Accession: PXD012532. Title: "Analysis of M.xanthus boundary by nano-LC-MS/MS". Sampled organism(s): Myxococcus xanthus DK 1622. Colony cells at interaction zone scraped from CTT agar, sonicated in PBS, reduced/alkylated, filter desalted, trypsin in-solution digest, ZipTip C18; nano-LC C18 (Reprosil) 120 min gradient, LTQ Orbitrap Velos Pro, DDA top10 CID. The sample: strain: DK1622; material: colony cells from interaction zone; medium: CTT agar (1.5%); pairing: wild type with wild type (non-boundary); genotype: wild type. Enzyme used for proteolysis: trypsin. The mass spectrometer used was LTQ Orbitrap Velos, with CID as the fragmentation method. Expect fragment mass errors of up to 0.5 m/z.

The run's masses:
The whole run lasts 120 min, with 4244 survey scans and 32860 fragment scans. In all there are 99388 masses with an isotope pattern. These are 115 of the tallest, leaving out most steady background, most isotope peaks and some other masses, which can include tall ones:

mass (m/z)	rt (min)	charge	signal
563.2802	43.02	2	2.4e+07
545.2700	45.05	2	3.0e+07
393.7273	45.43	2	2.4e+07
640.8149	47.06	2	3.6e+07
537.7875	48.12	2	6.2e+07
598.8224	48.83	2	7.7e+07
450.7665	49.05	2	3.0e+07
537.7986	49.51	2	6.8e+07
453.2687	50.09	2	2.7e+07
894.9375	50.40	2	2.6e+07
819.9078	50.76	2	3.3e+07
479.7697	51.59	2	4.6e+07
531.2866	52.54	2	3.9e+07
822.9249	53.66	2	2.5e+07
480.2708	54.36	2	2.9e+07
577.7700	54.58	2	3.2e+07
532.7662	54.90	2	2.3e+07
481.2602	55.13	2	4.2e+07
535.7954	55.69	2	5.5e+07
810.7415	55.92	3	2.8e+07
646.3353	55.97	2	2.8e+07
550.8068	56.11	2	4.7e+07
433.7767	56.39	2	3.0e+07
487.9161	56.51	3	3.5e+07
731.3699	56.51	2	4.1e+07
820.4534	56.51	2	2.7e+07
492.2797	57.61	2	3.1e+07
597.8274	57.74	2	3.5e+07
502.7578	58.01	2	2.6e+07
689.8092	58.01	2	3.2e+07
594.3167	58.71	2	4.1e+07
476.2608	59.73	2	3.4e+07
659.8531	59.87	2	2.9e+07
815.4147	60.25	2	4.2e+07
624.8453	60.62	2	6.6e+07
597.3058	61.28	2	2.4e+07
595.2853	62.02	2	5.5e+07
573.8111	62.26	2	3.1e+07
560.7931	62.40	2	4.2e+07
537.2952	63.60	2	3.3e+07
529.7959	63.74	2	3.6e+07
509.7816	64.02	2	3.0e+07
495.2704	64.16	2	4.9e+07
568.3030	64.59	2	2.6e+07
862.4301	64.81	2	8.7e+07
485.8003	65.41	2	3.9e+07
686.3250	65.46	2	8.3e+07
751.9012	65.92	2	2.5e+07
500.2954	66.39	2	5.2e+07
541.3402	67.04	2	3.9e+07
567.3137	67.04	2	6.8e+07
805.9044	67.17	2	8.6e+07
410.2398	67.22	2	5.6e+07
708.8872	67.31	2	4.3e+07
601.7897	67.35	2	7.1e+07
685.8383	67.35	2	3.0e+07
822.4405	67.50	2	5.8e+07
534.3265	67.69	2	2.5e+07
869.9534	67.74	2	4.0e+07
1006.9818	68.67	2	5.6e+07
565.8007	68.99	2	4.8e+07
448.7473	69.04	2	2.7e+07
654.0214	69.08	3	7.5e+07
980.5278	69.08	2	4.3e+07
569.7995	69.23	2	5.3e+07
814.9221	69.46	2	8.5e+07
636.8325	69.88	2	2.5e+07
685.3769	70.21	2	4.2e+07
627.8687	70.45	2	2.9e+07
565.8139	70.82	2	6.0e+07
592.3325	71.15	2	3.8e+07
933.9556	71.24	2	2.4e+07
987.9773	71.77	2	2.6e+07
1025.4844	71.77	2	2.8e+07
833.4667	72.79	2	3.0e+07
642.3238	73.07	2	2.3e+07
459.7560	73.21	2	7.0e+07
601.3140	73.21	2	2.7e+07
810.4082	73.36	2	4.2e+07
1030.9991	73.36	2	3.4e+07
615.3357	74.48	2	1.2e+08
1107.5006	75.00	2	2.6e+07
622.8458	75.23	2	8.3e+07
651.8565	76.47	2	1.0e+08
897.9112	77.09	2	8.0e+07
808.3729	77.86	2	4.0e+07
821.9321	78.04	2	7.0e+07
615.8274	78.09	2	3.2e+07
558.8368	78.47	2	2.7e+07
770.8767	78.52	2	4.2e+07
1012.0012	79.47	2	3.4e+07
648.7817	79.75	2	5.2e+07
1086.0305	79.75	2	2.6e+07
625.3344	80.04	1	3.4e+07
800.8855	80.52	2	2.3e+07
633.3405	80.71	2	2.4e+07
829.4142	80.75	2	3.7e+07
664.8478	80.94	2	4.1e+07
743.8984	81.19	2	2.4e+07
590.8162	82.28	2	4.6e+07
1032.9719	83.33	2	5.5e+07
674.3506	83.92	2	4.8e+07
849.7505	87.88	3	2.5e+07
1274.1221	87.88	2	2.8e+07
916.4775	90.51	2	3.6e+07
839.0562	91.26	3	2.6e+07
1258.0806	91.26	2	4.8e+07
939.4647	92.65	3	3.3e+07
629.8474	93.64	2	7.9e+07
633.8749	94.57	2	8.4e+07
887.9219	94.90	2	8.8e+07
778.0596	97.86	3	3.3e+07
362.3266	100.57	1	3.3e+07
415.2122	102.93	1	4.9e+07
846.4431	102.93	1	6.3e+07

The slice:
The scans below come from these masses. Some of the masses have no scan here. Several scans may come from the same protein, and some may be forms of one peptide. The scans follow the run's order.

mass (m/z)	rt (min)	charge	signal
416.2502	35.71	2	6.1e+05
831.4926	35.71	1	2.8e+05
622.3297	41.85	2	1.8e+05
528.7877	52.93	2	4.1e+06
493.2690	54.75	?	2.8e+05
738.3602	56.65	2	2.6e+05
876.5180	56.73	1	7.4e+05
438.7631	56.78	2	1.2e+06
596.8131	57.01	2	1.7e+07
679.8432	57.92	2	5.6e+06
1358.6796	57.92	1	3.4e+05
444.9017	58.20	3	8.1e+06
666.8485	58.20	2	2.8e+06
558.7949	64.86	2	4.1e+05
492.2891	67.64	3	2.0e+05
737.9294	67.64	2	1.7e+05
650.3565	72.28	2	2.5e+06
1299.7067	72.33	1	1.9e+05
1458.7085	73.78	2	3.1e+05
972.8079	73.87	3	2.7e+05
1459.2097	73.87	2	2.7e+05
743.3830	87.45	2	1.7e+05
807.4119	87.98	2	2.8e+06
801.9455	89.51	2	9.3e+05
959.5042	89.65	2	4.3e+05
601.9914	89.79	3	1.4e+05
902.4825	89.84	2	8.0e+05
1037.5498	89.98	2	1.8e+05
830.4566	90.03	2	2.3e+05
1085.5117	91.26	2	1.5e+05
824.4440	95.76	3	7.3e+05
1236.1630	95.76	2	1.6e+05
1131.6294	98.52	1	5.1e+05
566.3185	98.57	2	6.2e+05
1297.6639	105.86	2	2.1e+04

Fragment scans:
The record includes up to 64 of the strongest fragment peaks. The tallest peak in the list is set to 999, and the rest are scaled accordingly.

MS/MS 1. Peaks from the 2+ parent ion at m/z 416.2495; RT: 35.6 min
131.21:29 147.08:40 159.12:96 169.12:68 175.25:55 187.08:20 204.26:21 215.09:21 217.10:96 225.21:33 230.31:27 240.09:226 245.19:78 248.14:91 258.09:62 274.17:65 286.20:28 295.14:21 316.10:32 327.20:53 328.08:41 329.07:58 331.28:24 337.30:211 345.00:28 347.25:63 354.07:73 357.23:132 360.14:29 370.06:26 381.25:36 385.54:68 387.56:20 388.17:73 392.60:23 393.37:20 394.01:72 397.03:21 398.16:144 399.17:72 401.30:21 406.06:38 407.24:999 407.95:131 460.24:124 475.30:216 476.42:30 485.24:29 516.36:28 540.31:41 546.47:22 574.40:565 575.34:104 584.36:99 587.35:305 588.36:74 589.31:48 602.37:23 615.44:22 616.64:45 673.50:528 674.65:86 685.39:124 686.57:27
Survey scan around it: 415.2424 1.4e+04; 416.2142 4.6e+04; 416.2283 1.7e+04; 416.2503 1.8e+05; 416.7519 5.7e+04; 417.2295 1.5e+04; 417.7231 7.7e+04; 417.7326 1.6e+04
Candidates, best first:
#1 GTVVQVTK (prob. 0.99)
From: Small ribosomal subunit protein bS1 (rpsA, Q1D5U8)
Annotated peaks:
m/z 147.08: y1
m/z 159.12: b2
m/z 240.09: b3-H2O
m/z 248.14: y2
m/z 258.09: b3
m/z 337.30: y6²⁺
m/z 347.25: y3
m/z 357.23: b4
m/z 407.24: p-H2O²⁺
m/z 475.30: y4
m/z 476.42: y4 13C
m/z 485.24: b5
m/z 574.40: y5
m/z 575.34: y5 13C
m/z 584.36: b6
m/z 673.50: y6
m/z 674.65: y6 13C
m/z 685.39: b7
m/z 686.57: b7 13C

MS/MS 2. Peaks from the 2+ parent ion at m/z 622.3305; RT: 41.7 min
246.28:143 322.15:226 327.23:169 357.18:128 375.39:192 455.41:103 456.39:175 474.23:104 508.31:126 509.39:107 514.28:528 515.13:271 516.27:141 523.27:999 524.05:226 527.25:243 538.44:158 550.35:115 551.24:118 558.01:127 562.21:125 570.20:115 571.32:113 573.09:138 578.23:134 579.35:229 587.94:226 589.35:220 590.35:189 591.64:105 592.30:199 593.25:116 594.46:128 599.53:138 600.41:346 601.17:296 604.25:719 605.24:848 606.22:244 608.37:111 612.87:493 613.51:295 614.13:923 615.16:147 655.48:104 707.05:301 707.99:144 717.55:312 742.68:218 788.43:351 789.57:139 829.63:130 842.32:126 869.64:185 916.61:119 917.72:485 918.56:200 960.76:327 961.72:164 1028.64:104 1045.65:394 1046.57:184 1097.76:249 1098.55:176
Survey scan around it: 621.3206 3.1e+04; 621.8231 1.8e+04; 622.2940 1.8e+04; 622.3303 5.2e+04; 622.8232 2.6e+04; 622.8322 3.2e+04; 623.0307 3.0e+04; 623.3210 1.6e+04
Candidates, best first:
#1 VVQEAQDVEVK (prob. 0.99)
From: Small ribosomal subunit protein bS1 (rpsA, Q1D5U8)
Annotated peaks:
m/z 246.28: y2
m/z 327.23: b3
m/z 375.39: y3
m/z 456.39: b4
m/z 474.23: y4
m/z 523.27: y9²⁺
m/z 527.25: b5
m/z 573.09: y10²⁺
m/z 589.35: y5
m/z 612.87: p-H2O²⁺
m/z 655.48: b6
m/z 717.55: y6
m/z 788.43: y7
m/z 789.57: y7 13C
m/z 869.64: b8
m/z 917.72: y8
m/z 918.56: y8 13C
m/z 1028.64: y9-NH3
m/z 1045.65: y9
m/z 1046.57: y9 13C
m/z 1097.76: b10

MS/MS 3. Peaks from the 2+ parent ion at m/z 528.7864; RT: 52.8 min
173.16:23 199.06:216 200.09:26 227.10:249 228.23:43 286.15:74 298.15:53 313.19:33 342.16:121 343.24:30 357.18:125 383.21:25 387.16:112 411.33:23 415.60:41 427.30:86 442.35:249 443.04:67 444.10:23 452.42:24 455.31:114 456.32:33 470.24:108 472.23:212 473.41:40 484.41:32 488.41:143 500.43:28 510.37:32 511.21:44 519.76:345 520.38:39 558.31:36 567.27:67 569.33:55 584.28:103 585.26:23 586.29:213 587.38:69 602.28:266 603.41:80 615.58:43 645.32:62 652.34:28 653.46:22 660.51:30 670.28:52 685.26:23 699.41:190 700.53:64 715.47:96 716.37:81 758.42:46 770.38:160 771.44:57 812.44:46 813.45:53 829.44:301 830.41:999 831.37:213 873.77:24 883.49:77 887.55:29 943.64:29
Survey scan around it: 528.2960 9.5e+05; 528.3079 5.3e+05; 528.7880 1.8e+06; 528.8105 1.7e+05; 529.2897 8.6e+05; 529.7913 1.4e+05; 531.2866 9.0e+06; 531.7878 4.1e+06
Candidates, best first:
#1 IIDINTPDR (prob. 0.99)
From: Small ribosomal subunit protein bS1 (rpsA, Q1D5U8)
Annotated peaks:
m/z 199.06: a2
m/z 227.10: b2
m/z 342.16: b3
m/z 387.16: y3
m/z 427.30: a4
m/z 455.31: b4
m/z 456.32: b4 13C
m/z 470.24: y4-H2O
m/z 472.23: y8²⁺
m/z 488.41: y4
m/z 519.76: p-H2O²⁺
m/z 569.33: b5
m/z 584.28: y5-H2O
m/z 602.28: y5
m/z 603.41: y5 13C
m/z 652.34: b6-H2O
m/z 670.28: b6
m/z 715.47: y6
m/z 812.44: y7-H2O
m/z 813.45: y7-NH3
m/z 830.41: y7
m/z 831.37: y7 13C

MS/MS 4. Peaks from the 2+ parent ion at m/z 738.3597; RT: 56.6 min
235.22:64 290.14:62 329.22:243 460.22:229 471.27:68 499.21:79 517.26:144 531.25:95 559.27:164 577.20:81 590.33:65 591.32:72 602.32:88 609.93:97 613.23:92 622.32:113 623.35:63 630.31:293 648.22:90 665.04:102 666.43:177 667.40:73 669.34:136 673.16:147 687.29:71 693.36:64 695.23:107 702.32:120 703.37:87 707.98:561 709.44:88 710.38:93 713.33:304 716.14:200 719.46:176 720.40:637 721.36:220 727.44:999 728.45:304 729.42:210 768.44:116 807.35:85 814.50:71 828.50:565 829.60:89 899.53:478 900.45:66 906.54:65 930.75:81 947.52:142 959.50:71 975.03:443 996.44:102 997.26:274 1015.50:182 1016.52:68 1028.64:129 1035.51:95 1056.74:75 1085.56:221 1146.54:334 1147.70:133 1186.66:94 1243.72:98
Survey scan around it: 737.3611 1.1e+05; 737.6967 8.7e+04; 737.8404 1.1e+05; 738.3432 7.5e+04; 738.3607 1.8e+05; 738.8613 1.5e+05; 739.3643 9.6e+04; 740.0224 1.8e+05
Candidates, best first:
#1 MTGTGEATPLNIDR (prob. 0.99)
From: Uncharacterized protein (MXAN_6698, Q1CXQ8)
Annotated peaks:
m/z 499.21: y4-H2O
m/z 517.26: y4
m/z 559.27: b6-H2O
m/z 577.20: b6
m/z 622.32: y12²⁺
m/z 630.31: y5 or b7-H2O
m/z 648.22: b7
m/z 709.44: y6-H2O
m/z 710.38: y6-NH3
m/z 727.44: y6
m/z 728.45: y6 13C
m/z 828.50: y7
m/z 829.60: y7 13C
m/z 899.53: y8
m/z 900.45: y8 13C
m/z 959.50: b10
m/z 1028.64: y9
m/z 1085.56: y10
m/z 1186.66: y11
m/z 1243.72: y12

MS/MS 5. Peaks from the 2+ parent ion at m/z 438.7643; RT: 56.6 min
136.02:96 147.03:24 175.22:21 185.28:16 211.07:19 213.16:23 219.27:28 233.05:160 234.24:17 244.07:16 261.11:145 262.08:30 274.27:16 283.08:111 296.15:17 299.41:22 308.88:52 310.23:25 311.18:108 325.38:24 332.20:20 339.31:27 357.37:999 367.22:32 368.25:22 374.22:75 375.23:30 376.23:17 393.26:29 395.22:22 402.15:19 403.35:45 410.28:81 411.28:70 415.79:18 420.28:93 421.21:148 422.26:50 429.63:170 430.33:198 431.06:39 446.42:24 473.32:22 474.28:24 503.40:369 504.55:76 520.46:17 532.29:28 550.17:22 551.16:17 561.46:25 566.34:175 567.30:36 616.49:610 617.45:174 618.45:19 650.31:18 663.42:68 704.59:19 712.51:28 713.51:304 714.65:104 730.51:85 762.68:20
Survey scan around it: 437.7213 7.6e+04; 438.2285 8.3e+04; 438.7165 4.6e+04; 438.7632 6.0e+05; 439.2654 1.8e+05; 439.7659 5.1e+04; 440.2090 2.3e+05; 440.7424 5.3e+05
Candidates, best first:
#1 YPIGSVIK (prob. 0.99)
From: Small ribosomal subunit protein bS1 (rpsA, Q1D5U8)
Annotated peaks:
m/z 261.11: b2
m/z 308.88: y6²⁺
m/z 357.37: y7²⁺
m/z 374.22: b3
m/z 403.35: a4
m/z 429.63: p-H2O²⁺
m/z 446.42: y4
m/z 503.40: y5
m/z 504.55: y5 13C
m/z 616.49: y6
m/z 617.45: b6
m/z 618.45: b6 13C
m/z 712.51: b7-H2O
m/z 713.51: y7
m/z 714.65: y7 13C
m/z 730.51: b7

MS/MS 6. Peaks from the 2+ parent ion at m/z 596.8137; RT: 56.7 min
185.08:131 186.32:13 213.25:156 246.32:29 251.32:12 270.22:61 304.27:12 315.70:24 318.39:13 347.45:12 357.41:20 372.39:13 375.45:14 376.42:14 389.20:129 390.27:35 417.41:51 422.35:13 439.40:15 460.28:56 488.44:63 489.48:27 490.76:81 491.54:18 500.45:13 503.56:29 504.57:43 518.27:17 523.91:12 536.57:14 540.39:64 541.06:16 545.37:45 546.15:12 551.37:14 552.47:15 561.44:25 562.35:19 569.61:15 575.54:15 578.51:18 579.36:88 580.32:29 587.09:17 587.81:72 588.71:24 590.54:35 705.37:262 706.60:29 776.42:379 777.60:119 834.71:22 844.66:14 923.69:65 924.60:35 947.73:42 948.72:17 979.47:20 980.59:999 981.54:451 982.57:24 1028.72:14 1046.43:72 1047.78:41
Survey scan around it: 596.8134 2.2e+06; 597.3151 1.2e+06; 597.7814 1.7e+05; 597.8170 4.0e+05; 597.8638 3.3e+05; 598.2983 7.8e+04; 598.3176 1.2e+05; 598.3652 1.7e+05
Candidates, best first:
#1 LVGFADSQEVK (prob. 0.99)
From: Adventurous gliding motility protein CglE (MXAN_4866, Q1D2U9)
Annotated peaks:
m/z 185.08: a2
m/z 213.25: b2
m/z 246.32: y2
m/z 270.22: b3
m/z 417.41: b4
m/z 488.44: b5
m/z 489.48: b5 13C
m/z 490.76: y9²⁺
m/z 503.56: y4
m/z 540.39: y10²⁺
m/z 590.54: y5
m/z 705.37: y6
m/z 776.42: y7
m/z 777.60: y7 13C
m/z 923.69: y8
m/z 924.60: y8 13C
m/z 947.73: b9
m/z 948.72: b9 13C
m/z 980.59: y9
m/z 981.54: y9 13C
m/z 1046.43: b10

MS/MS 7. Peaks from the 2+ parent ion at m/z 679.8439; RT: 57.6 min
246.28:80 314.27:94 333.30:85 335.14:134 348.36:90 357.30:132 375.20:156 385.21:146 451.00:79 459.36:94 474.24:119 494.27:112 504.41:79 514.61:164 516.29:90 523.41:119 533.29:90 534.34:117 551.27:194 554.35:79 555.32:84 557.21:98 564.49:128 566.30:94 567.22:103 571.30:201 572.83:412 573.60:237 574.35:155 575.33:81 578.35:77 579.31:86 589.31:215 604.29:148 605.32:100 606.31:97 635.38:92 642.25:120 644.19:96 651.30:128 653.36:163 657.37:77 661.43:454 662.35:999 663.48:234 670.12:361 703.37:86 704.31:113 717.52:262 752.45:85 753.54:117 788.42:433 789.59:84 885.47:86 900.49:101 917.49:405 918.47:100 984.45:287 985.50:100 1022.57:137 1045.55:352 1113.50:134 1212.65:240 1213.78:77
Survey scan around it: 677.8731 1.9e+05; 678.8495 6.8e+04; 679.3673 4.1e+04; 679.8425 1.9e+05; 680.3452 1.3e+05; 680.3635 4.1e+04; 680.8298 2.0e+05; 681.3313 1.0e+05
Against scan 2, this peptide measures about 115.03 Da heavier. Recurring here: that scan's y4, y5, y6, y7, y8, y9, y9²⁺ and y10²⁺. Moved by the same mass: that scan's b4 to 571.30 (b5 here), b5 to 642.25 (b6 here), b8 to 984.45 (b9 here), b10 to 1212.65 (b11 here).
Candidates, best first:
#1 DVVQEAQDVEVK (prob. 0.99)
From: Small ribosomal subunit protein bS1 (rpsA, Q1D5U8)
Annotated peaks:
m/z 246.28: y2
m/z 314.27: b3
m/z 375.20: y3
m/z 459.36: y8²⁺
m/z 474.24: y4
m/z 523.41: y9²⁺
m/z 554.35: b5-NH3
m/z 571.30: b5
m/z 572.83: y10²⁺
m/z 589.31: y5
m/z 642.25: b6
m/z 717.52: y6
m/z 752.45: b7-H2O
m/z 788.42: y7
m/z 789.59: y7 13C
m/z 885.47: b8
m/z 900.49: y8-NH3
m/z 917.49: y8
m/z 918.47: y8 13C
m/z 984.45: b9
m/z 985.50: b9 13C
m/z 1045.55: y9
m/z 1113.50: b10
m/z 1212.65: b11
m/z 1213.78: b11 13C

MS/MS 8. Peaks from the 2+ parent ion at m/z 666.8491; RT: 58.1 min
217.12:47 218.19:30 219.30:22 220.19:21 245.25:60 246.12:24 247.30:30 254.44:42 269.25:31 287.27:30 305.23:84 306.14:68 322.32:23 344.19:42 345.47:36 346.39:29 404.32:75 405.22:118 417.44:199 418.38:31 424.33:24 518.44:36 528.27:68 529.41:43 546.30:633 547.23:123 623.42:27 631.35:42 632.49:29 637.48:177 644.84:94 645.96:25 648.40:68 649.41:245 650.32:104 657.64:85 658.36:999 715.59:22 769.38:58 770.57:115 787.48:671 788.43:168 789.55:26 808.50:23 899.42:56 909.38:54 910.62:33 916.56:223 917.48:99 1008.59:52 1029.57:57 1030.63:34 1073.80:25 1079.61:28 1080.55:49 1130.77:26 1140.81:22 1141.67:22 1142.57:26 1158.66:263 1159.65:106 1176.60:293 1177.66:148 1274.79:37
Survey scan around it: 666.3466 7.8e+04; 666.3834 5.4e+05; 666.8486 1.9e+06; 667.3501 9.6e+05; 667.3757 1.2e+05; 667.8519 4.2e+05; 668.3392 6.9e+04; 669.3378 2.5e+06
Candidates, best first:
#1 RPAVTFDEIER (prob. 0.99)
From: Adventurous gliding motility protein CglE (MXAN_4866, Q1D2U9)
Annotated peaks:
m/z 287.27: y2-NH3
m/z 417.44: y3
m/z 418.38: y3 13C
m/z 424.33: b4
m/z 528.27: y4-H2O
m/z 546.30: y4
m/z 547.23: y4 13C
m/z 769.38: b7-H2O
m/z 770.57: b7-NH3
m/z 787.48: b7
m/z 788.43: b7 13C
m/z 808.50: y6
m/z 899.42: b8-NH3
m/z 916.56: b8
m/z 917.48: b8 13C
m/z 1008.59: y8
m/z 1029.57: b9
m/z 1030.63: b9 13C
m/z 1079.61: y9
m/z 1141.67: b10-NH3
m/z 1158.66: b10
m/z 1176.60: y10
m/z 1177.66: y10 13C

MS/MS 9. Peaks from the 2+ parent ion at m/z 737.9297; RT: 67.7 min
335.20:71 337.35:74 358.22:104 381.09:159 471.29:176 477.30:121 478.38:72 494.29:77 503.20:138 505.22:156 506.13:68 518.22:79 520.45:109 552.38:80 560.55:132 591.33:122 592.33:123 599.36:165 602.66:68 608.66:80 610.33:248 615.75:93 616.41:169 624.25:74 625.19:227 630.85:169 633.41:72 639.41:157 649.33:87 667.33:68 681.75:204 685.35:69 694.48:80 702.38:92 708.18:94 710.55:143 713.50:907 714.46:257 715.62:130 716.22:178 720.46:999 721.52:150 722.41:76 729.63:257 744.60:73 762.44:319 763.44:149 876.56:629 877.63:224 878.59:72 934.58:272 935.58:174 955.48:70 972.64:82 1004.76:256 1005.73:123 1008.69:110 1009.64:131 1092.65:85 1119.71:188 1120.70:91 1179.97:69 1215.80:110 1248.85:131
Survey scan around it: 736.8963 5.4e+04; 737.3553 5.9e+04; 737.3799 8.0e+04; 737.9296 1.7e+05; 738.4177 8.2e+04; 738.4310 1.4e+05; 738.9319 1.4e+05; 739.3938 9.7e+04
Against scan 5, this peptide measures about 598.33 Da heavier. Shared peaks include scan 5's y6 and y7. Shifted by that mass: scan 5's b3 to 972.64 (b8 here), b6 to 1215.80 (b11 here).
Candidates, best first:
#1 LLEDKYPIGSVIK (prob. 0.99)
From: Small ribosomal subunit protein bS1 (rpsA, Q1D5U8)
Annotated peaks:
m/z 471.29: b4
m/z 560.55: y10²⁺
m/z 599.36: b5
m/z 616.41: y6
m/z 713.50: y7
m/z 714.46: y7 13C
m/z 762.44: b6
m/z 763.44: b6 13C
m/z 876.56: y8
m/z 877.63: y8 13C
m/z 955.48: b8-NH3
m/z 972.64: b8
m/z 1004.76: y9
m/z 1005.73: y9 13C
m/z 1119.71: y10
m/z 1120.70: y10 13C
m/z 1215.80: b11
m/z 1248.85: y11

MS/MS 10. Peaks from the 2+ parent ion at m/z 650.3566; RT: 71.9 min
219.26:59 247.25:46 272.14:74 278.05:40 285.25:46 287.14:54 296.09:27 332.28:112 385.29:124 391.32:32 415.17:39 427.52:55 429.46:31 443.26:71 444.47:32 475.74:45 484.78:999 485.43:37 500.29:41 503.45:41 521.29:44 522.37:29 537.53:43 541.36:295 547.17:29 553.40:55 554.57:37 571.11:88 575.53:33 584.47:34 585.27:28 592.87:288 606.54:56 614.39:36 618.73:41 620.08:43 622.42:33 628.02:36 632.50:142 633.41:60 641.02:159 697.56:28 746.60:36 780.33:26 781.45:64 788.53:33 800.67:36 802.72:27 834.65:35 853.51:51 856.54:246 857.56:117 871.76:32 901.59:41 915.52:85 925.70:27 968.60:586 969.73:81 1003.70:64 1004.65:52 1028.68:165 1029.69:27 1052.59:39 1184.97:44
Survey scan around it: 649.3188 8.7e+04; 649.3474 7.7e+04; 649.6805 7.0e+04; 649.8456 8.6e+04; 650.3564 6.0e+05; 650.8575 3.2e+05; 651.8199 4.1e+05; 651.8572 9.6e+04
Candidates, best first:
#1 AFLPGSQVDIRP (prob. 0.99)
From: Small ribosomal subunit protein bS1 (rpsA, Q1D5U8)
Annotated peaks:
m/z 219.26: b2
m/z 272.14: y2
m/z 332.28: b3
m/z 385.29: y3
m/z 429.46: b4
m/z 484.78: y9²⁺
m/z 500.29: y4
m/z 541.36: y10²⁺
m/z 592.87: b11²⁺
m/z 853.51: y8-H2O
m/z 915.52: b9
m/z 968.60: y9
m/z 969.73: y9 13C
m/z 1028.68: b10
m/z 1029.69: b10 13C

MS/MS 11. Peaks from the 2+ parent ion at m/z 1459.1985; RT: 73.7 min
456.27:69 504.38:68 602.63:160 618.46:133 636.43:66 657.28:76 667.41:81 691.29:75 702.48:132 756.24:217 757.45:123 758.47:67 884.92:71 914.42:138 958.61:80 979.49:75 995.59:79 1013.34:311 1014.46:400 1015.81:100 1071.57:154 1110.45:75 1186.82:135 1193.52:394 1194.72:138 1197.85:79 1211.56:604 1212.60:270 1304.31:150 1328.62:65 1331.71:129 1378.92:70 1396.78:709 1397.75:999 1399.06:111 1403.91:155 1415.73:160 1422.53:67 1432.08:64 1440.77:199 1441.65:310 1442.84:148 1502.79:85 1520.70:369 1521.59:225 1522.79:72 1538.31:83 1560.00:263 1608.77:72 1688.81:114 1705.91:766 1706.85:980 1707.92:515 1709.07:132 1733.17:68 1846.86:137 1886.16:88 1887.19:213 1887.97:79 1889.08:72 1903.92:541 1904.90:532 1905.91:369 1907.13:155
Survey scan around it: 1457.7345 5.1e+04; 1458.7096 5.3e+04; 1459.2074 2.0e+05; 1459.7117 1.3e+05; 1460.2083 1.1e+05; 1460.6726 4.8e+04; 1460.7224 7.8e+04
Candidates, best first:
#1 VPDTEVDQEPTPPDPNDQQLVVQ[+0.9840]LDK (prob. 0.60)
#2 VPDTEVDQEPTPPDPNDQQ[+0.9840]LVVQLDK (prob. 0.15)
#3 VPDTEVDQEPTPPDPNDQ[+0.9840]QLVVQLDK (prob. 0.10)
Too few site-determining ions to place the modification firmly.
From: Biopolymer transport protein, ExbD/TolR family (MXAN_1446, Q1DCC0)
Annotated peaks (first sequence):
m/z 504.38: y4
m/z 702.48: y6
m/z 756.24: b7
m/z 995.59: b9-H2O
m/z 1013.34: b9
m/z 1071.57: y9
m/z 1110.45: b10
m/z 1193.52: b11-H2O
m/z 1194.72: b11-H2O 13C
m/z 1211.56: b11
m/z 1212.60: b11 13C
m/z 1397.75: y12
m/z 1502.79: b14-H2O
m/z 1520.70: b14
m/z 1521.59: b14 13C
m/z 1688.81: y15-H2O
m/z 1706.85: y15
m/z 1707.92: y15 13C
m/z 1846.86: b17
m/z 1904.90: y17
m/z 1905.91: y17 13C

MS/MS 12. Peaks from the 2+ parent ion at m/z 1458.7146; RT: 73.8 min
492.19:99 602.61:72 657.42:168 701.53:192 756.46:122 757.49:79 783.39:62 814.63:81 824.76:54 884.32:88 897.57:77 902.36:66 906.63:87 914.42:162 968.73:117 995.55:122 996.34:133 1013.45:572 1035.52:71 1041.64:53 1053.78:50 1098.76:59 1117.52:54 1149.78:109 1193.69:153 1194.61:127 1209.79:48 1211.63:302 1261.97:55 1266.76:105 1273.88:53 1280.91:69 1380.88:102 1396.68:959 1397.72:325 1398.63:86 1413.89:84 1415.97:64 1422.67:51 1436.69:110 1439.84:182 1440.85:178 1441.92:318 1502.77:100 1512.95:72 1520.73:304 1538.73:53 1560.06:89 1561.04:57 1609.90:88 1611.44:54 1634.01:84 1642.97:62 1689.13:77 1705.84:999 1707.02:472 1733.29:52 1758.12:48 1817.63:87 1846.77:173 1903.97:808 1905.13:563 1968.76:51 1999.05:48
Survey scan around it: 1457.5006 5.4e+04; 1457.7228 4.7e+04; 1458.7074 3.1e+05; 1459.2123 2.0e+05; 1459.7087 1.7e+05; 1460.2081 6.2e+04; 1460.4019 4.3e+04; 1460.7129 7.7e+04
Candidates, best first:
#1 VPDTEVDQEPTPPDPNDQQLVVQLDK (prob. 0.90)
From: Biopolymer transport protein, ExbD/TolR family (MXAN_1446, Q1DCC0)
Annotated peaks:
m/z 701.53: y6
m/z 756.46: b7 or y13²⁺
m/z 814.63: y7
m/z 884.32: b8
m/z 995.55: b9-H2O
m/z 996.34: b9-NH3
m/z 1013.45: b9
m/z 1193.69: b11-H2O
m/z 1211.63: b11
m/z 1396.68: y12
m/z 1397.72: y12 13C
m/z 1502.77: b14-H2O
m/z 1520.73: b14
m/z 1705.84: y15
m/z 1707.02: y15 13C
m/z 1846.77: b17
m/z 1903.97: y17
m/z 1905.13: y17 13C

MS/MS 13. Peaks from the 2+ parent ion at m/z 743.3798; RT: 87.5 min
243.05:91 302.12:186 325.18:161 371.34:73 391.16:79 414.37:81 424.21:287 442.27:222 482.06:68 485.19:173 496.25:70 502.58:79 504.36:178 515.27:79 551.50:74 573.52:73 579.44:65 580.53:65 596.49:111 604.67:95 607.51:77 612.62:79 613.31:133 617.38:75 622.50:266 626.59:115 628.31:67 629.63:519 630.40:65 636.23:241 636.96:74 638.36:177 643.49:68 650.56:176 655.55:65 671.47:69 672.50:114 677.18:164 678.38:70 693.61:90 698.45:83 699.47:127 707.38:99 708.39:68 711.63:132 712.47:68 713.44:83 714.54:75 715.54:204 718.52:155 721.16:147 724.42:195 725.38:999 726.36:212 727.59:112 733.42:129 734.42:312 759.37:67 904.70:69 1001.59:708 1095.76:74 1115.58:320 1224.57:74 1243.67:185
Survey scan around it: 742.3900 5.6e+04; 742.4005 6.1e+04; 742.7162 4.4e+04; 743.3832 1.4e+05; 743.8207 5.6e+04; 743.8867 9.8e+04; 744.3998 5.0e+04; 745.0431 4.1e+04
Candidates, best first:
#1 IEQNPWTLLEDK (prob. 0.99)
From: Small ribosomal subunit protein bS1 (rpsA, Q1D5U8)
Annotated peaks:
m/z 243.05: b2
m/z 371.34: b3
m/z 391.16: y3
m/z 485.19: b4
m/z 504.36: y4
m/z 617.38: y5
m/z 622.50: y10²⁺
m/z 718.52: y6
m/z 734.42: p-H2O²⁺
m/z 1001.59: y8
m/z 1095.76: b9
m/z 1115.58: y9
m/z 1224.57: b10
m/z 1243.67: y10

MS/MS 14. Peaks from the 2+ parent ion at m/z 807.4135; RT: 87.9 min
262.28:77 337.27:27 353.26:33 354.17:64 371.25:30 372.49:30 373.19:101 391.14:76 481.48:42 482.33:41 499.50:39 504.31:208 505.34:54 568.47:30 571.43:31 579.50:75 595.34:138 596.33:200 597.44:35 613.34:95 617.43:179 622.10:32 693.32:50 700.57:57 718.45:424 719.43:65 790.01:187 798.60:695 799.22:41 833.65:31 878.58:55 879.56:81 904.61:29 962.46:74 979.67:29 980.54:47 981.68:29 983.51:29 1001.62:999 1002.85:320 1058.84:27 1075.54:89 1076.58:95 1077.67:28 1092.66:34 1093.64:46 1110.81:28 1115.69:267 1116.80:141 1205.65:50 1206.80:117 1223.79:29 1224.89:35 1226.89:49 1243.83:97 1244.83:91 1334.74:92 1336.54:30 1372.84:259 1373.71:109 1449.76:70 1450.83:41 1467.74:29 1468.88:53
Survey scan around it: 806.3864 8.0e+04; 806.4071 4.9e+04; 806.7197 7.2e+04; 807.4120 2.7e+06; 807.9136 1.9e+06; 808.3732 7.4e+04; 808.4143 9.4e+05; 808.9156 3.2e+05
Compared with scan 13, the neutral mass is about 128.07 Da heavier. Shared peaks include scan 13's y3, y4, y5, y6, y8, y9 and y10. Moved by the same mass: that scan's b2 to 371.25 (b3 here), b4 to 613.34 (b5 here), b9 to 1223.79 (b10 here).
Candidates, best first:
#1 QIEQNPWTLLEDK (prob. 0.99)
From: Small ribosomal subunit protein bS1 (rpsA, Q1D5U8)
Annotated peaks:
m/z 262.28: y2
m/z 353.26: b3-H2O
m/z 354.17: b3-NH3
m/z 371.25: b3
m/z 373.19: y3-H2O
m/z 391.14: y3
m/z 504.31: y4
m/z 505.34: y4 13C
m/z 595.34: b5-H2O
m/z 596.33: b5-NH3
m/z 597.44: b5-NH3 13C
m/z 613.34: b5
m/z 617.43: y5
m/z 693.32: b6-NH3
m/z 700.57: y6-H2O
m/z 718.45: y6
m/z 719.43: y6 13C
m/z 798.60: p-H2O²⁺
m/z 878.58: b7-H2O
m/z 879.56: b7-NH3
m/z 904.61: y7
m/z 979.67: b8-H2O
m/z 980.54: b8-NH3
m/z 981.68: b8-NH3 13C
m/z 983.51: y8-H2O
m/z 1001.62: y8
m/z 1092.66: b9-H2O
m/z 1093.64: b9-NH3
m/z 1115.69: y9
m/z 1116.80: y9 13C
m/z 1205.65: b10-H2O
m/z 1206.80: b10-NH3
m/z 1223.79: b10
m/z 1243.83: y10
m/z 1244.83: y10 13C
m/z 1334.74: b11-H2O
m/z 1372.84: y11
m/z 1373.71: y11 13C
m/z 1449.76: b12-H2O
m/z 1468.88: y12-NH3

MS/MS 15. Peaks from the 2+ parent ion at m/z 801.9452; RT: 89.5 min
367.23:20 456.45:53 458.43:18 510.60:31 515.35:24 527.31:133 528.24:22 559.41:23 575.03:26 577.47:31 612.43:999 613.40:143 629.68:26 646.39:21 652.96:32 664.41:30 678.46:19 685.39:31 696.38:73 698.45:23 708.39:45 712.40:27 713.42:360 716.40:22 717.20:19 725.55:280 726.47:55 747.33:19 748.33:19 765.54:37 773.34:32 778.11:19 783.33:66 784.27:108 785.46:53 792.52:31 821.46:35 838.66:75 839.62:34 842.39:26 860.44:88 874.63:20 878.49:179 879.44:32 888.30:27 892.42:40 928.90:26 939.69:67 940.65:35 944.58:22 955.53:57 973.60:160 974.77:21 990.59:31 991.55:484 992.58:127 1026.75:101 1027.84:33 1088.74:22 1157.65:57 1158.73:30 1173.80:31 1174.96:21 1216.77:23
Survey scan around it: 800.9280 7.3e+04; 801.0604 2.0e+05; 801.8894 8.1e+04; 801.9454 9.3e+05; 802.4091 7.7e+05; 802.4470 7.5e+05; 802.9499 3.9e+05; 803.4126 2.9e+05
Candidates, best first:
#1 AVSGDFSTLIPGAVLR (prob. 0.99)
From: Adventurous gliding motility protein CglE (MXAN_4866, Q1D2U9)
Annotated peaks:
m/z 458.43: y4
m/z 515.35: y5
m/z 559.41: b6-H2O
m/z 577.47: b6
m/z 612.43: y6
m/z 613.40: y6 13C
m/z 646.39: b7-H2O
m/z 664.41: b7
m/z 725.55: y7
m/z 726.47: y7 13C
m/z 747.33: b8-H2O
m/z 765.54: b8
m/z 838.66: y8
m/z 839.62: y8 13C
m/z 860.44: b9-H2O
m/z 878.49: b9
m/z 879.44: b9 13C
m/z 939.69: y9
m/z 940.65: y9 13C
m/z 973.60: b10-H2O
m/z 974.77: b10-H2O 13C
m/z 991.55: b10
m/z 992.58: b10 13C
m/z 1026.75: y10
m/z 1027.84: y10 13C
m/z 1088.74: b11
m/z 1173.80: y11
m/z 1174.96: y11 13C
m/z 1216.77: b13

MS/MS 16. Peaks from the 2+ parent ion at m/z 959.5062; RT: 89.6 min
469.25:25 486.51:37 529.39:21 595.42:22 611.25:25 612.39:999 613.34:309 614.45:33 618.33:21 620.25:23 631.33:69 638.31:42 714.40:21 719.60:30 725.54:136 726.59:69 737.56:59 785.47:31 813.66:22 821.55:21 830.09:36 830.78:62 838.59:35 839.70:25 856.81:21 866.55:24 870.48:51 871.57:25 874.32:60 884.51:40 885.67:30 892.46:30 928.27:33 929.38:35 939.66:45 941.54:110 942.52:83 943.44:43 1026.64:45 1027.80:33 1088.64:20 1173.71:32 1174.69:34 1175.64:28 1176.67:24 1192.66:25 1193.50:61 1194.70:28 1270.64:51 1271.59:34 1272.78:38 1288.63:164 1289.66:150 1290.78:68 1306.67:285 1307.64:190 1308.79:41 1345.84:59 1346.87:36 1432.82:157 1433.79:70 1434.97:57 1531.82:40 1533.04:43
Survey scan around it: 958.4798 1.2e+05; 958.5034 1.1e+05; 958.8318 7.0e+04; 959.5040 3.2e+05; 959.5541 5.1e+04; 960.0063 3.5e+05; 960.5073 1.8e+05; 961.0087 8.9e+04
Relative to scan 15, the neutral mass is about 315.12 Da heavier. Recurring here: scan 15's y6, y7, y8, y9, y10 and y11. Moved by the same mass: that scan's b6 to 892.46 (b10 here), b9 to 1193.50 (b13 here), b10 to 1306.67 (b14 here).
Candidates, best first:
#1 NSGGAVSGDFSTLIPGAVLR (prob. 0.99)
From: Adventurous gliding motility protein CglE (MXAN_4866, Q1D2U9)
Annotated peaks:
m/z 469.25: b6-NH3
m/z 595.42: y6-NH3
m/z 612.39: y6
m/z 613.34: y6 13C
m/z 725.54: y7
m/z 726.59: y7 13C
m/z 838.59: y8
m/z 874.32: b10-H2O
m/z 892.46: b10
m/z 939.66: y9
m/z 1026.64: y10
m/z 1027.80: y10 13C
m/z 1173.71: y11
m/z 1193.50: b13
m/z 1194.70: b13 13C
m/z 1288.63: b14-H2O or y12
m/z 1306.67: b14
m/z 1307.64: b14 13C
m/z 1345.84: y13
m/z 1346.87: y13 13C
m/z 1432.82: y14
m/z 1433.79: y14 13C

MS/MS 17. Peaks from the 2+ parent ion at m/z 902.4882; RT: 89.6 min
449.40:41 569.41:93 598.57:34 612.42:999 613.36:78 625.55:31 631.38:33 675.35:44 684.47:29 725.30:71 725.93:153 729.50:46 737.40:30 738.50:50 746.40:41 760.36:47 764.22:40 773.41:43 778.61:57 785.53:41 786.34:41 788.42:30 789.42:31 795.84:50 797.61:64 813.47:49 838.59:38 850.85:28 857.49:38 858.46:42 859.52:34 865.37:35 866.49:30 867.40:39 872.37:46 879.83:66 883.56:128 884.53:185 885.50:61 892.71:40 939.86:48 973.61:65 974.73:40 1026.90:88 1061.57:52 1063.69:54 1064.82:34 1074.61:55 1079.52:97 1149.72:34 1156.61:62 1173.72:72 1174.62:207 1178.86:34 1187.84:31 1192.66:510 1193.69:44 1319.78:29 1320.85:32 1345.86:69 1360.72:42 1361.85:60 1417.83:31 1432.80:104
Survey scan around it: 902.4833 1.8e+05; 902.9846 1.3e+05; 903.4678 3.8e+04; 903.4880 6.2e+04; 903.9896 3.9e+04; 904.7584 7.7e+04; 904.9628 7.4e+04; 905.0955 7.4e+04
Relative to scan 16, the neutral mass is about 114.04 Da lighter. The peaks in common include that scan's y6, y8, y11, y13 and y14. Shifted by that mass: scan 16's b13 to 1079.52 (b12 here), b14 to 1192.66 (b13 here).
Candidates, best first:
#1 SGGAVSGDFSTLIPGAVLR (prob. 0.99)
From: Adventurous gliding motility protein CglE (MXAN_4866, Q1D2U9)
Annotated peaks:
m/z 612.42: y6
m/z 631.38: b8
m/z 760.36: b9-H2O
m/z 838.59: y8
m/z 865.37: b10
m/z 1061.57: b12-H2O
m/z 1079.52: b12
m/z 1173.72: y11
m/z 1174.62: b13-H2O
m/z 1192.66: b13
m/z 1193.69: b13 13C
m/z 1345.86: y13
m/z 1417.83: b16
m/z 1432.80: y14

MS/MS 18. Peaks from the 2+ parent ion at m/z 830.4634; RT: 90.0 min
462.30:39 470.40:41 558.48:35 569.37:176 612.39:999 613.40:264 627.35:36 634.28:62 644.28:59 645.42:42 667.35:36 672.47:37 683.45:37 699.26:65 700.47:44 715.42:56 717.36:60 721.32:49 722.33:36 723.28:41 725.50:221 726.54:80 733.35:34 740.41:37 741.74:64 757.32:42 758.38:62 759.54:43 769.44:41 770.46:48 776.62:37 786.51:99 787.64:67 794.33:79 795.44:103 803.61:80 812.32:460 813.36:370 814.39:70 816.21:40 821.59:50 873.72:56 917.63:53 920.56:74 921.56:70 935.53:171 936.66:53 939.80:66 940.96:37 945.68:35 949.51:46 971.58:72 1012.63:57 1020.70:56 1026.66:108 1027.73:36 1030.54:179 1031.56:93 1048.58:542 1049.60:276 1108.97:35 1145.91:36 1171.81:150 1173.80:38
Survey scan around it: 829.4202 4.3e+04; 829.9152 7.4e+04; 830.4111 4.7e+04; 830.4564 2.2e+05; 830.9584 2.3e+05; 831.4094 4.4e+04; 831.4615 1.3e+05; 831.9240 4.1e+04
Against scan 15, the neutral mass is about 57.04 Da heavier. The peaks in common include scan 15's y6, y7, y10 and y11. Shifted by that mass: that scan's b6 to 634.28 (b7 here), b7 to 721.32 (b8 here), b9 to 935.53 (b10 here), b10 to 1048.58 (b11 here).
Candidates, best first:
#1 GAVSGDFSTLIPGAVLR (prob. 0.80)
From: Adventurous gliding motility protein CglE (MXAN_4866, Q1D2U9), if the peptide is right
Annotated peaks:
m/z 612.39: y6
m/z 613.40: y6 13C
m/z 634.28: b7
m/z 721.32: b8
m/z 725.50: y7
m/z 726.54: y7 13C
m/z 935.53: b10
m/z 936.66: b10 13C
m/z 1026.66: y10
m/z 1027.73: y10 13C
m/z 1030.54: b11-H2O
m/z 1031.56: b11-H2O 13C
m/z 1048.58: b11
m/z 1049.60: b11 13C
m/z 1173.80: y11

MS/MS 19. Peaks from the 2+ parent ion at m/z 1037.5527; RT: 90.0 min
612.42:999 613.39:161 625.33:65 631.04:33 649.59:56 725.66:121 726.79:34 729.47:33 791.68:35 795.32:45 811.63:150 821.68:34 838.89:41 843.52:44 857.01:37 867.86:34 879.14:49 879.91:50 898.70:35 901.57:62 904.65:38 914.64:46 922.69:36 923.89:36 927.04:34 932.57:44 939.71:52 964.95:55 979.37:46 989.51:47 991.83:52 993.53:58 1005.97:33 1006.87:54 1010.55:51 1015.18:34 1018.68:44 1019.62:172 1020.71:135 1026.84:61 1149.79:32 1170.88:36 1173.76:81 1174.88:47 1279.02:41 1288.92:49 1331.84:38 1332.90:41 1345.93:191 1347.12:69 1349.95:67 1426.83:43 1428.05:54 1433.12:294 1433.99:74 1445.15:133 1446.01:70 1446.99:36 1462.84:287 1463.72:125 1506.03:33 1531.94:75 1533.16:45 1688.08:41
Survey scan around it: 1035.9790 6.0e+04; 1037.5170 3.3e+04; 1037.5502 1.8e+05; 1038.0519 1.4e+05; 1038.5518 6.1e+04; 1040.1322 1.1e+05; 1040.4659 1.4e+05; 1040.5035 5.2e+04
Relative to scan 16, this peptide measures about 156.09 Da heavier. Recurring here: scan 16's y6, y7, y8, y9, y10, y11, y13 and y14. Shifted by that mass: scan 16's b13 to 1349.95 (b15 here), b14 to 1462.84 (b16 here).
Candidates, best first:
#1 VGNSGGAVSGDFSTLIPGAVLR (prob. 0.99)
From: Adventurous gliding motility protein CglE (MXAN_4866, Q1D2U9)
Annotated peaks:
m/z 612.42: y6
m/z 613.39: y6 13C
m/z 625.33: b8-NH3
m/z 725.66: y7
m/z 726.79: y7 13C
m/z 729.47: b9
m/z 838.89: y8
m/z 901.57: b11
m/z 922.69: y9-NH3
m/z 939.71: y9
m/z 1026.84: y10
m/z 1173.76: y11
m/z 1174.88: y11 13C
m/z 1288.92: y12
m/z 1331.84: b15-H2O
m/z 1332.90: b15-NH3
m/z 1345.93: y13
m/z 1347.12: y13 13C
m/z 1349.95: b15
m/z 1433.12: y14
m/z 1433.99: y14 13C
m/z 1462.84: b16
m/z 1463.72: b16 13C
m/z 1688.08: b19

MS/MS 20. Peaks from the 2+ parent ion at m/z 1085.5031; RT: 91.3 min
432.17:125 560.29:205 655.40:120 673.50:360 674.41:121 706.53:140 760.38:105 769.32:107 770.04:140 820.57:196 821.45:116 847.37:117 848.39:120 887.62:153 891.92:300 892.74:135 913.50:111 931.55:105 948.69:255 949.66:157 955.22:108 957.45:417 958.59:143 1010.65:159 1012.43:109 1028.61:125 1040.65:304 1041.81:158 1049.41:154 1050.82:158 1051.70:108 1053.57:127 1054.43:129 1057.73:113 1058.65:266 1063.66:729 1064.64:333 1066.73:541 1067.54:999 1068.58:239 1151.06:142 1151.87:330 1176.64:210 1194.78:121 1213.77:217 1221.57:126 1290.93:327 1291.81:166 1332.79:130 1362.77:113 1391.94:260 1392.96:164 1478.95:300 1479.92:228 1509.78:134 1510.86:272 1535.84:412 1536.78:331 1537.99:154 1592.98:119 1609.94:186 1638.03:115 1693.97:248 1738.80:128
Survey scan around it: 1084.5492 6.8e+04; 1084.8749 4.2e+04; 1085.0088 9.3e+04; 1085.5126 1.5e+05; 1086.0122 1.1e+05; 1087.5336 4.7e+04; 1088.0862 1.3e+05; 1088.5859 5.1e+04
Candidates, best first:
#1 ATGMDGTGSTNIDQFIQDAVK picked at isotope +1 (prob. 0.85)
From: Uncharacterized protein (MXAN_6698, Q1CXQ8)
Annotated peaks:
m/z 432.17: y4
m/z 560.29: y5
m/z 655.40: y6-H2O
m/z 673.50: y6
m/z 674.41: y6 13C
m/z 760.38: b9-H2O
m/z 820.57: y7
m/z 821.45: y7 13C
m/z 931.55: y8-NH3
m/z 948.69: y8
m/z 949.66: y8 13C
m/z 1040.65: y20-H2O²⁺
m/z 1063.66: y9
m/z 1064.64: y9 13C
m/z 1176.64: y10
m/z 1221.57: b13
m/z 1290.93: y11
m/z 1291.81: y11 13C
m/z 1332.79: b14-NH3
m/z 1391.94: y12
m/z 1392.96: y12 13C
m/z 1478.95: y13
m/z 1479.92: y13 13C
m/z 1535.84: y14
m/z 1536.78: y14 13C
m/z 1609.94: b16
m/z 1693.97: y16

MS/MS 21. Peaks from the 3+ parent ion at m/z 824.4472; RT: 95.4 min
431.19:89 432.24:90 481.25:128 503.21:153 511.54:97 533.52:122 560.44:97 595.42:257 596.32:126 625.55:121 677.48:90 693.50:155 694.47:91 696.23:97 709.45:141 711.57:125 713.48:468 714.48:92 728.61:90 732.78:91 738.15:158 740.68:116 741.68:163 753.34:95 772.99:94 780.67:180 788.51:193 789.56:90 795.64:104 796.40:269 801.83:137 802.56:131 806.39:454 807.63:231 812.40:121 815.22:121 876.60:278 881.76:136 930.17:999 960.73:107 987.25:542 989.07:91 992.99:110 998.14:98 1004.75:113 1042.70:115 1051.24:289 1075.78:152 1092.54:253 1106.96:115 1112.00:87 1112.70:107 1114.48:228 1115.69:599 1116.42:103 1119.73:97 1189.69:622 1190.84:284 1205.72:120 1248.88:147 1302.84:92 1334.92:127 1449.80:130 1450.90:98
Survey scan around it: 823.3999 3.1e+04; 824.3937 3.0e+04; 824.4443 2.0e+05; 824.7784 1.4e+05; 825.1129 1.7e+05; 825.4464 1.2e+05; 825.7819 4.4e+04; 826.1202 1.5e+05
Against scan 9, this peptide measures about 996.47 Da heavier. Recurring here: that scan's y7, y8, y9, y10, y10²⁺ and y11.
Candidates, best first:
#1 QIEQNPWTLLEDKYPIGSVIK (prob. 0.99)
From: Small ribosomal subunit protein bS1 (rpsA, Q1D5U8)
Annotated peaks:
m/z 481.25: b4-H2O
m/z 503.21: y5 or y9²⁺
m/z 560.44: y10²⁺
m/z 595.42: b5-H2O
m/z 596.32: b5-H2O 13C
m/z 713.48: y7
m/z 714.48: y7 13C
m/z 738.15: y13²⁺
m/z 788.51: y14²⁺
m/z 876.60: y8
m/z 881.76: y15²⁺
m/z 930.17: y16²⁺
m/z 987.25: y17²⁺
m/z 1004.75: y9
m/z 1051.24: y18²⁺
m/z 1092.54: b9-H2O
m/z 1115.69: y19²⁺
m/z 1119.73: y10
m/z 1248.88: y11

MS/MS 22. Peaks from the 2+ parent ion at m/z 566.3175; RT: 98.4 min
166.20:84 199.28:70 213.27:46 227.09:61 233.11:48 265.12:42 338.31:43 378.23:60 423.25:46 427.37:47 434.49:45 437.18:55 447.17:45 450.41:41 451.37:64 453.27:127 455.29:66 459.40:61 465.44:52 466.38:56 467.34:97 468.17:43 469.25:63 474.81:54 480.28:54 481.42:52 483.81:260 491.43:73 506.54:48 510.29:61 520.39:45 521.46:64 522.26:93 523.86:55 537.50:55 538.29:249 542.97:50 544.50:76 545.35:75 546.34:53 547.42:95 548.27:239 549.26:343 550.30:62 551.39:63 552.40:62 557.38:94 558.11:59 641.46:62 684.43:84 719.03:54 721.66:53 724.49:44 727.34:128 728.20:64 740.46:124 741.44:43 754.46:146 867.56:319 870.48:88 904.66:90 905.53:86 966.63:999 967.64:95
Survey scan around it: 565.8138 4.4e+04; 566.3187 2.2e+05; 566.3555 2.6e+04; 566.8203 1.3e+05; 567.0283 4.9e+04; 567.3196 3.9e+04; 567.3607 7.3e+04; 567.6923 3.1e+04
Candidates, best first:
#1 LLPDSDILVF (prob. 0.99)
From: Adventurous gliding motility protein CglE (MXAN_4866, Q1D2U9)
Annotated peaks:
m/z 166.20: y1
m/z 199.28: a2
m/z 378.23: y3
m/z 491.43: y4
m/z 557.38: p-H2O²⁺
m/z 641.46: b6
m/z 754.46: b7
m/z 867.56: b8
m/z 905.53: y8
m/z 966.63: b9
m/z 967.64: b9 13C

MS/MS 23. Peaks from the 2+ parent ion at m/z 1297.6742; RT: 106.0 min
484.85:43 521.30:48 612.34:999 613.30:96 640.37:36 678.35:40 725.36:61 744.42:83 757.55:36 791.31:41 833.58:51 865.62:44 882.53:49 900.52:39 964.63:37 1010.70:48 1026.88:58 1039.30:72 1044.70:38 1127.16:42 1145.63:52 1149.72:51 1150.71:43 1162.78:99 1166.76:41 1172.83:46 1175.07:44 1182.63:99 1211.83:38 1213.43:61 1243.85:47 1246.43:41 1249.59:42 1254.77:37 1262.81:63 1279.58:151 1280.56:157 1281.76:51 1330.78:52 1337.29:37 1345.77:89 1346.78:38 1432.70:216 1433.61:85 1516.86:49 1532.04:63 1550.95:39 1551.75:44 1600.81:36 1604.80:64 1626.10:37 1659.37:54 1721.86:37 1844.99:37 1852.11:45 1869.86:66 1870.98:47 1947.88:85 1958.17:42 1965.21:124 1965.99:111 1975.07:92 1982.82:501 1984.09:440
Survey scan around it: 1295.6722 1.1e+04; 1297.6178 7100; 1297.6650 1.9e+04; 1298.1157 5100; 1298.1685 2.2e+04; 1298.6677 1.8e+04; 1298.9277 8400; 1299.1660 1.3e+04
Against scan 19, the neutral mass is about 520.24 Da heavier. Shared peaks include that scan's y6, y7, y10, y13 and y14. Shifted by that mass: scan 19's b9 to 1249.59 (b14 here), b15 to 1869.86 (b20 here), b16 to 1982.82 (b21 here).
Candidates, best first:
#1 TGAQYVGNSGGAVSGDFSTLIPGAVLR (prob. 0.90)
From: Adventurous gliding motility protein CglE (MXAN_4866, Q1D2U9)
Annotated peaks:
m/z 521.30: b5
m/z 612.34: y6
m/z 613.30: y6 13C
m/z 725.36: y7
m/z 791.31: b8
m/z 964.63: a11
m/z 1026.88: y10
m/z 1145.63: b13-NH3
m/z 1162.78: b13
m/z 1249.59: b14
m/z 1345.77: y13
m/z 1346.78: y13 13C
m/z 1432.70: y14
m/z 1433.61: y14 13C
m/z 1532.04: y15
m/z 1551.75: b17-NH3
m/z 1869.86: b20
m/z 1870.98: b20 13C
m/z 1975.07: y21
m/z 1982.82: b21

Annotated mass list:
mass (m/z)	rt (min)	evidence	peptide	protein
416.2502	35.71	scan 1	GTVVQVTK	rpsA
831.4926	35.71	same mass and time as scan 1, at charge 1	GTVVQVTK	rpsA
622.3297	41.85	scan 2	VVQEAQDVEVK	rpsA
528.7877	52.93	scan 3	IIDINTPDR	rpsA
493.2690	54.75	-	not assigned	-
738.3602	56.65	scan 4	MTGTGEATPLNIDR	Uncharacterized protein (Q1CXQ8)
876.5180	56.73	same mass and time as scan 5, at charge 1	YPIGSVIK	rpsA
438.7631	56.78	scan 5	YPIGSVIK	rpsA
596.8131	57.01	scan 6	LVGFADSQEVK	Adventurous gliding motility protein CglE (Q1D2U9)
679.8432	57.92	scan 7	DVVQEAQDVEVK	rpsA
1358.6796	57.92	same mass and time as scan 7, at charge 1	DVVQEAQDVEVK	rpsA
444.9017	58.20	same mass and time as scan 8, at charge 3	RPAVTFDEIER	Adventurous gliding motility protein CglE (Q1D2U9)
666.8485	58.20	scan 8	RPAVTFDEIER	Adventurous gliding motility protein CglE (Q1D2U9)
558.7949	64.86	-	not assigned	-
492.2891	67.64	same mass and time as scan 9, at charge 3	LLEDKYPIGSVIK	rpsA
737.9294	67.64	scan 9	LLEDKYPIGSVIK	rpsA
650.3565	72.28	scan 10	AFLPGSQVDIRP	rpsA
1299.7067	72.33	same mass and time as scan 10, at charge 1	AFLPGSQVDIRP	rpsA
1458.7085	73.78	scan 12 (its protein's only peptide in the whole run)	VPDTEVDQEPTPPDPNDQQLVVQLDK	Biopolymer transport protein, ExbD/TolR family (Q1DCC0) (rests on one peptide)
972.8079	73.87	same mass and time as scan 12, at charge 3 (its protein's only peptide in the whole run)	VPDTEVDQEPTPPDPNDQQLVVQLDK	Biopolymer transport protein, ExbD/TolR family (Q1DCC0) (rests on one peptide)
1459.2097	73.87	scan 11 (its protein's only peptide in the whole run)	VPDTEVDQEPTPPDPNDQQLVVQ[+0.9840]LDK (site uncertain)	Biopolymer transport protein, ExbD/TolR family (Q1DCC0) (rests on one peptide)
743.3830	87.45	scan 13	IEQNPWTLLEDK	rpsA
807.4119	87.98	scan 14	QIEQNPWTLLEDK	rpsA
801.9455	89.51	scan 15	AVSGDFSTLIPGAVLR	Adventurous gliding motility protein CglE (Q1D2U9)
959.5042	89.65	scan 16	NSGGAVSGDFSTLIPGAVLR	Adventurous gliding motility protein CglE (Q1D2U9)
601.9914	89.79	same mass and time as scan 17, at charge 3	SGGAVSGDFSTLIPGAVLR	Adventurous gliding motility protein CglE (Q1D2U9)
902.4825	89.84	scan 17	SGGAVSGDFSTLIPGAVLR	Adventurous gliding motility protein CglE (Q1D2U9)
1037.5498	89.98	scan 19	VGNSGGAVSGDFSTLIPGAVLR	Adventurous gliding motility protein CglE (Q1D2U9)
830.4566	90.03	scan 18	GAVSGDFSTLIPGAVLR (uncertain)	Adventurous gliding motility protein CglE (Q1D2U9), if the peptide is right
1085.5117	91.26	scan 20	ATGMDGTGSTNIDQFIQDAVK picked at isotope +1	Uncharacterized protein (Q1CXQ8)
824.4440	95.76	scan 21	QIEQNPWTLLEDKYPIGSVIK	rpsA
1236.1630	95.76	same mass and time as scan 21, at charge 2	QIEQNPWTLLEDKYPIGSVIK	rpsA
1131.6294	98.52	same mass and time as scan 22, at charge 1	LLPDSDILVF	Adventurous gliding motility protein CglE (Q1D2U9)
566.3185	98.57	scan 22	LLPDSDILVF	Adventurous gliding motility protein CglE (Q1D2U9)
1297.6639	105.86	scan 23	TGAQYVGNSGGAVSGDFSTLIPGAVLR	Adventurous gliding motility protein CglE (Q1D2U9)

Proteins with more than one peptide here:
- Scans 1, 2, 3, 5, 7, 9, 10, 13, 14 and 21: 10 peptides of Small ribosomal subunit protein bS1 (rpsA, Q1D5U8). These scans cover residues 43-50, 145-156, 364-384 and 509-529 of its 570 residues.
- Scans 4 and 20: 2 peptides of Uncharacterized protein (MXAN_6698, Q1CXQ8). These scans cover residues 286-299 and 358-378 of its 509 residues.
- Scans 6, 8, 15, 16, 17, 19, 22 and 23: 8 peptides of Adventurous gliding motility protein CglE (MXAN_4866, Q1D2U9). These scans cover residues 31-41, 98-124, 127-137 and 157-166 of its 209 residues. Scan 18 may belong here too.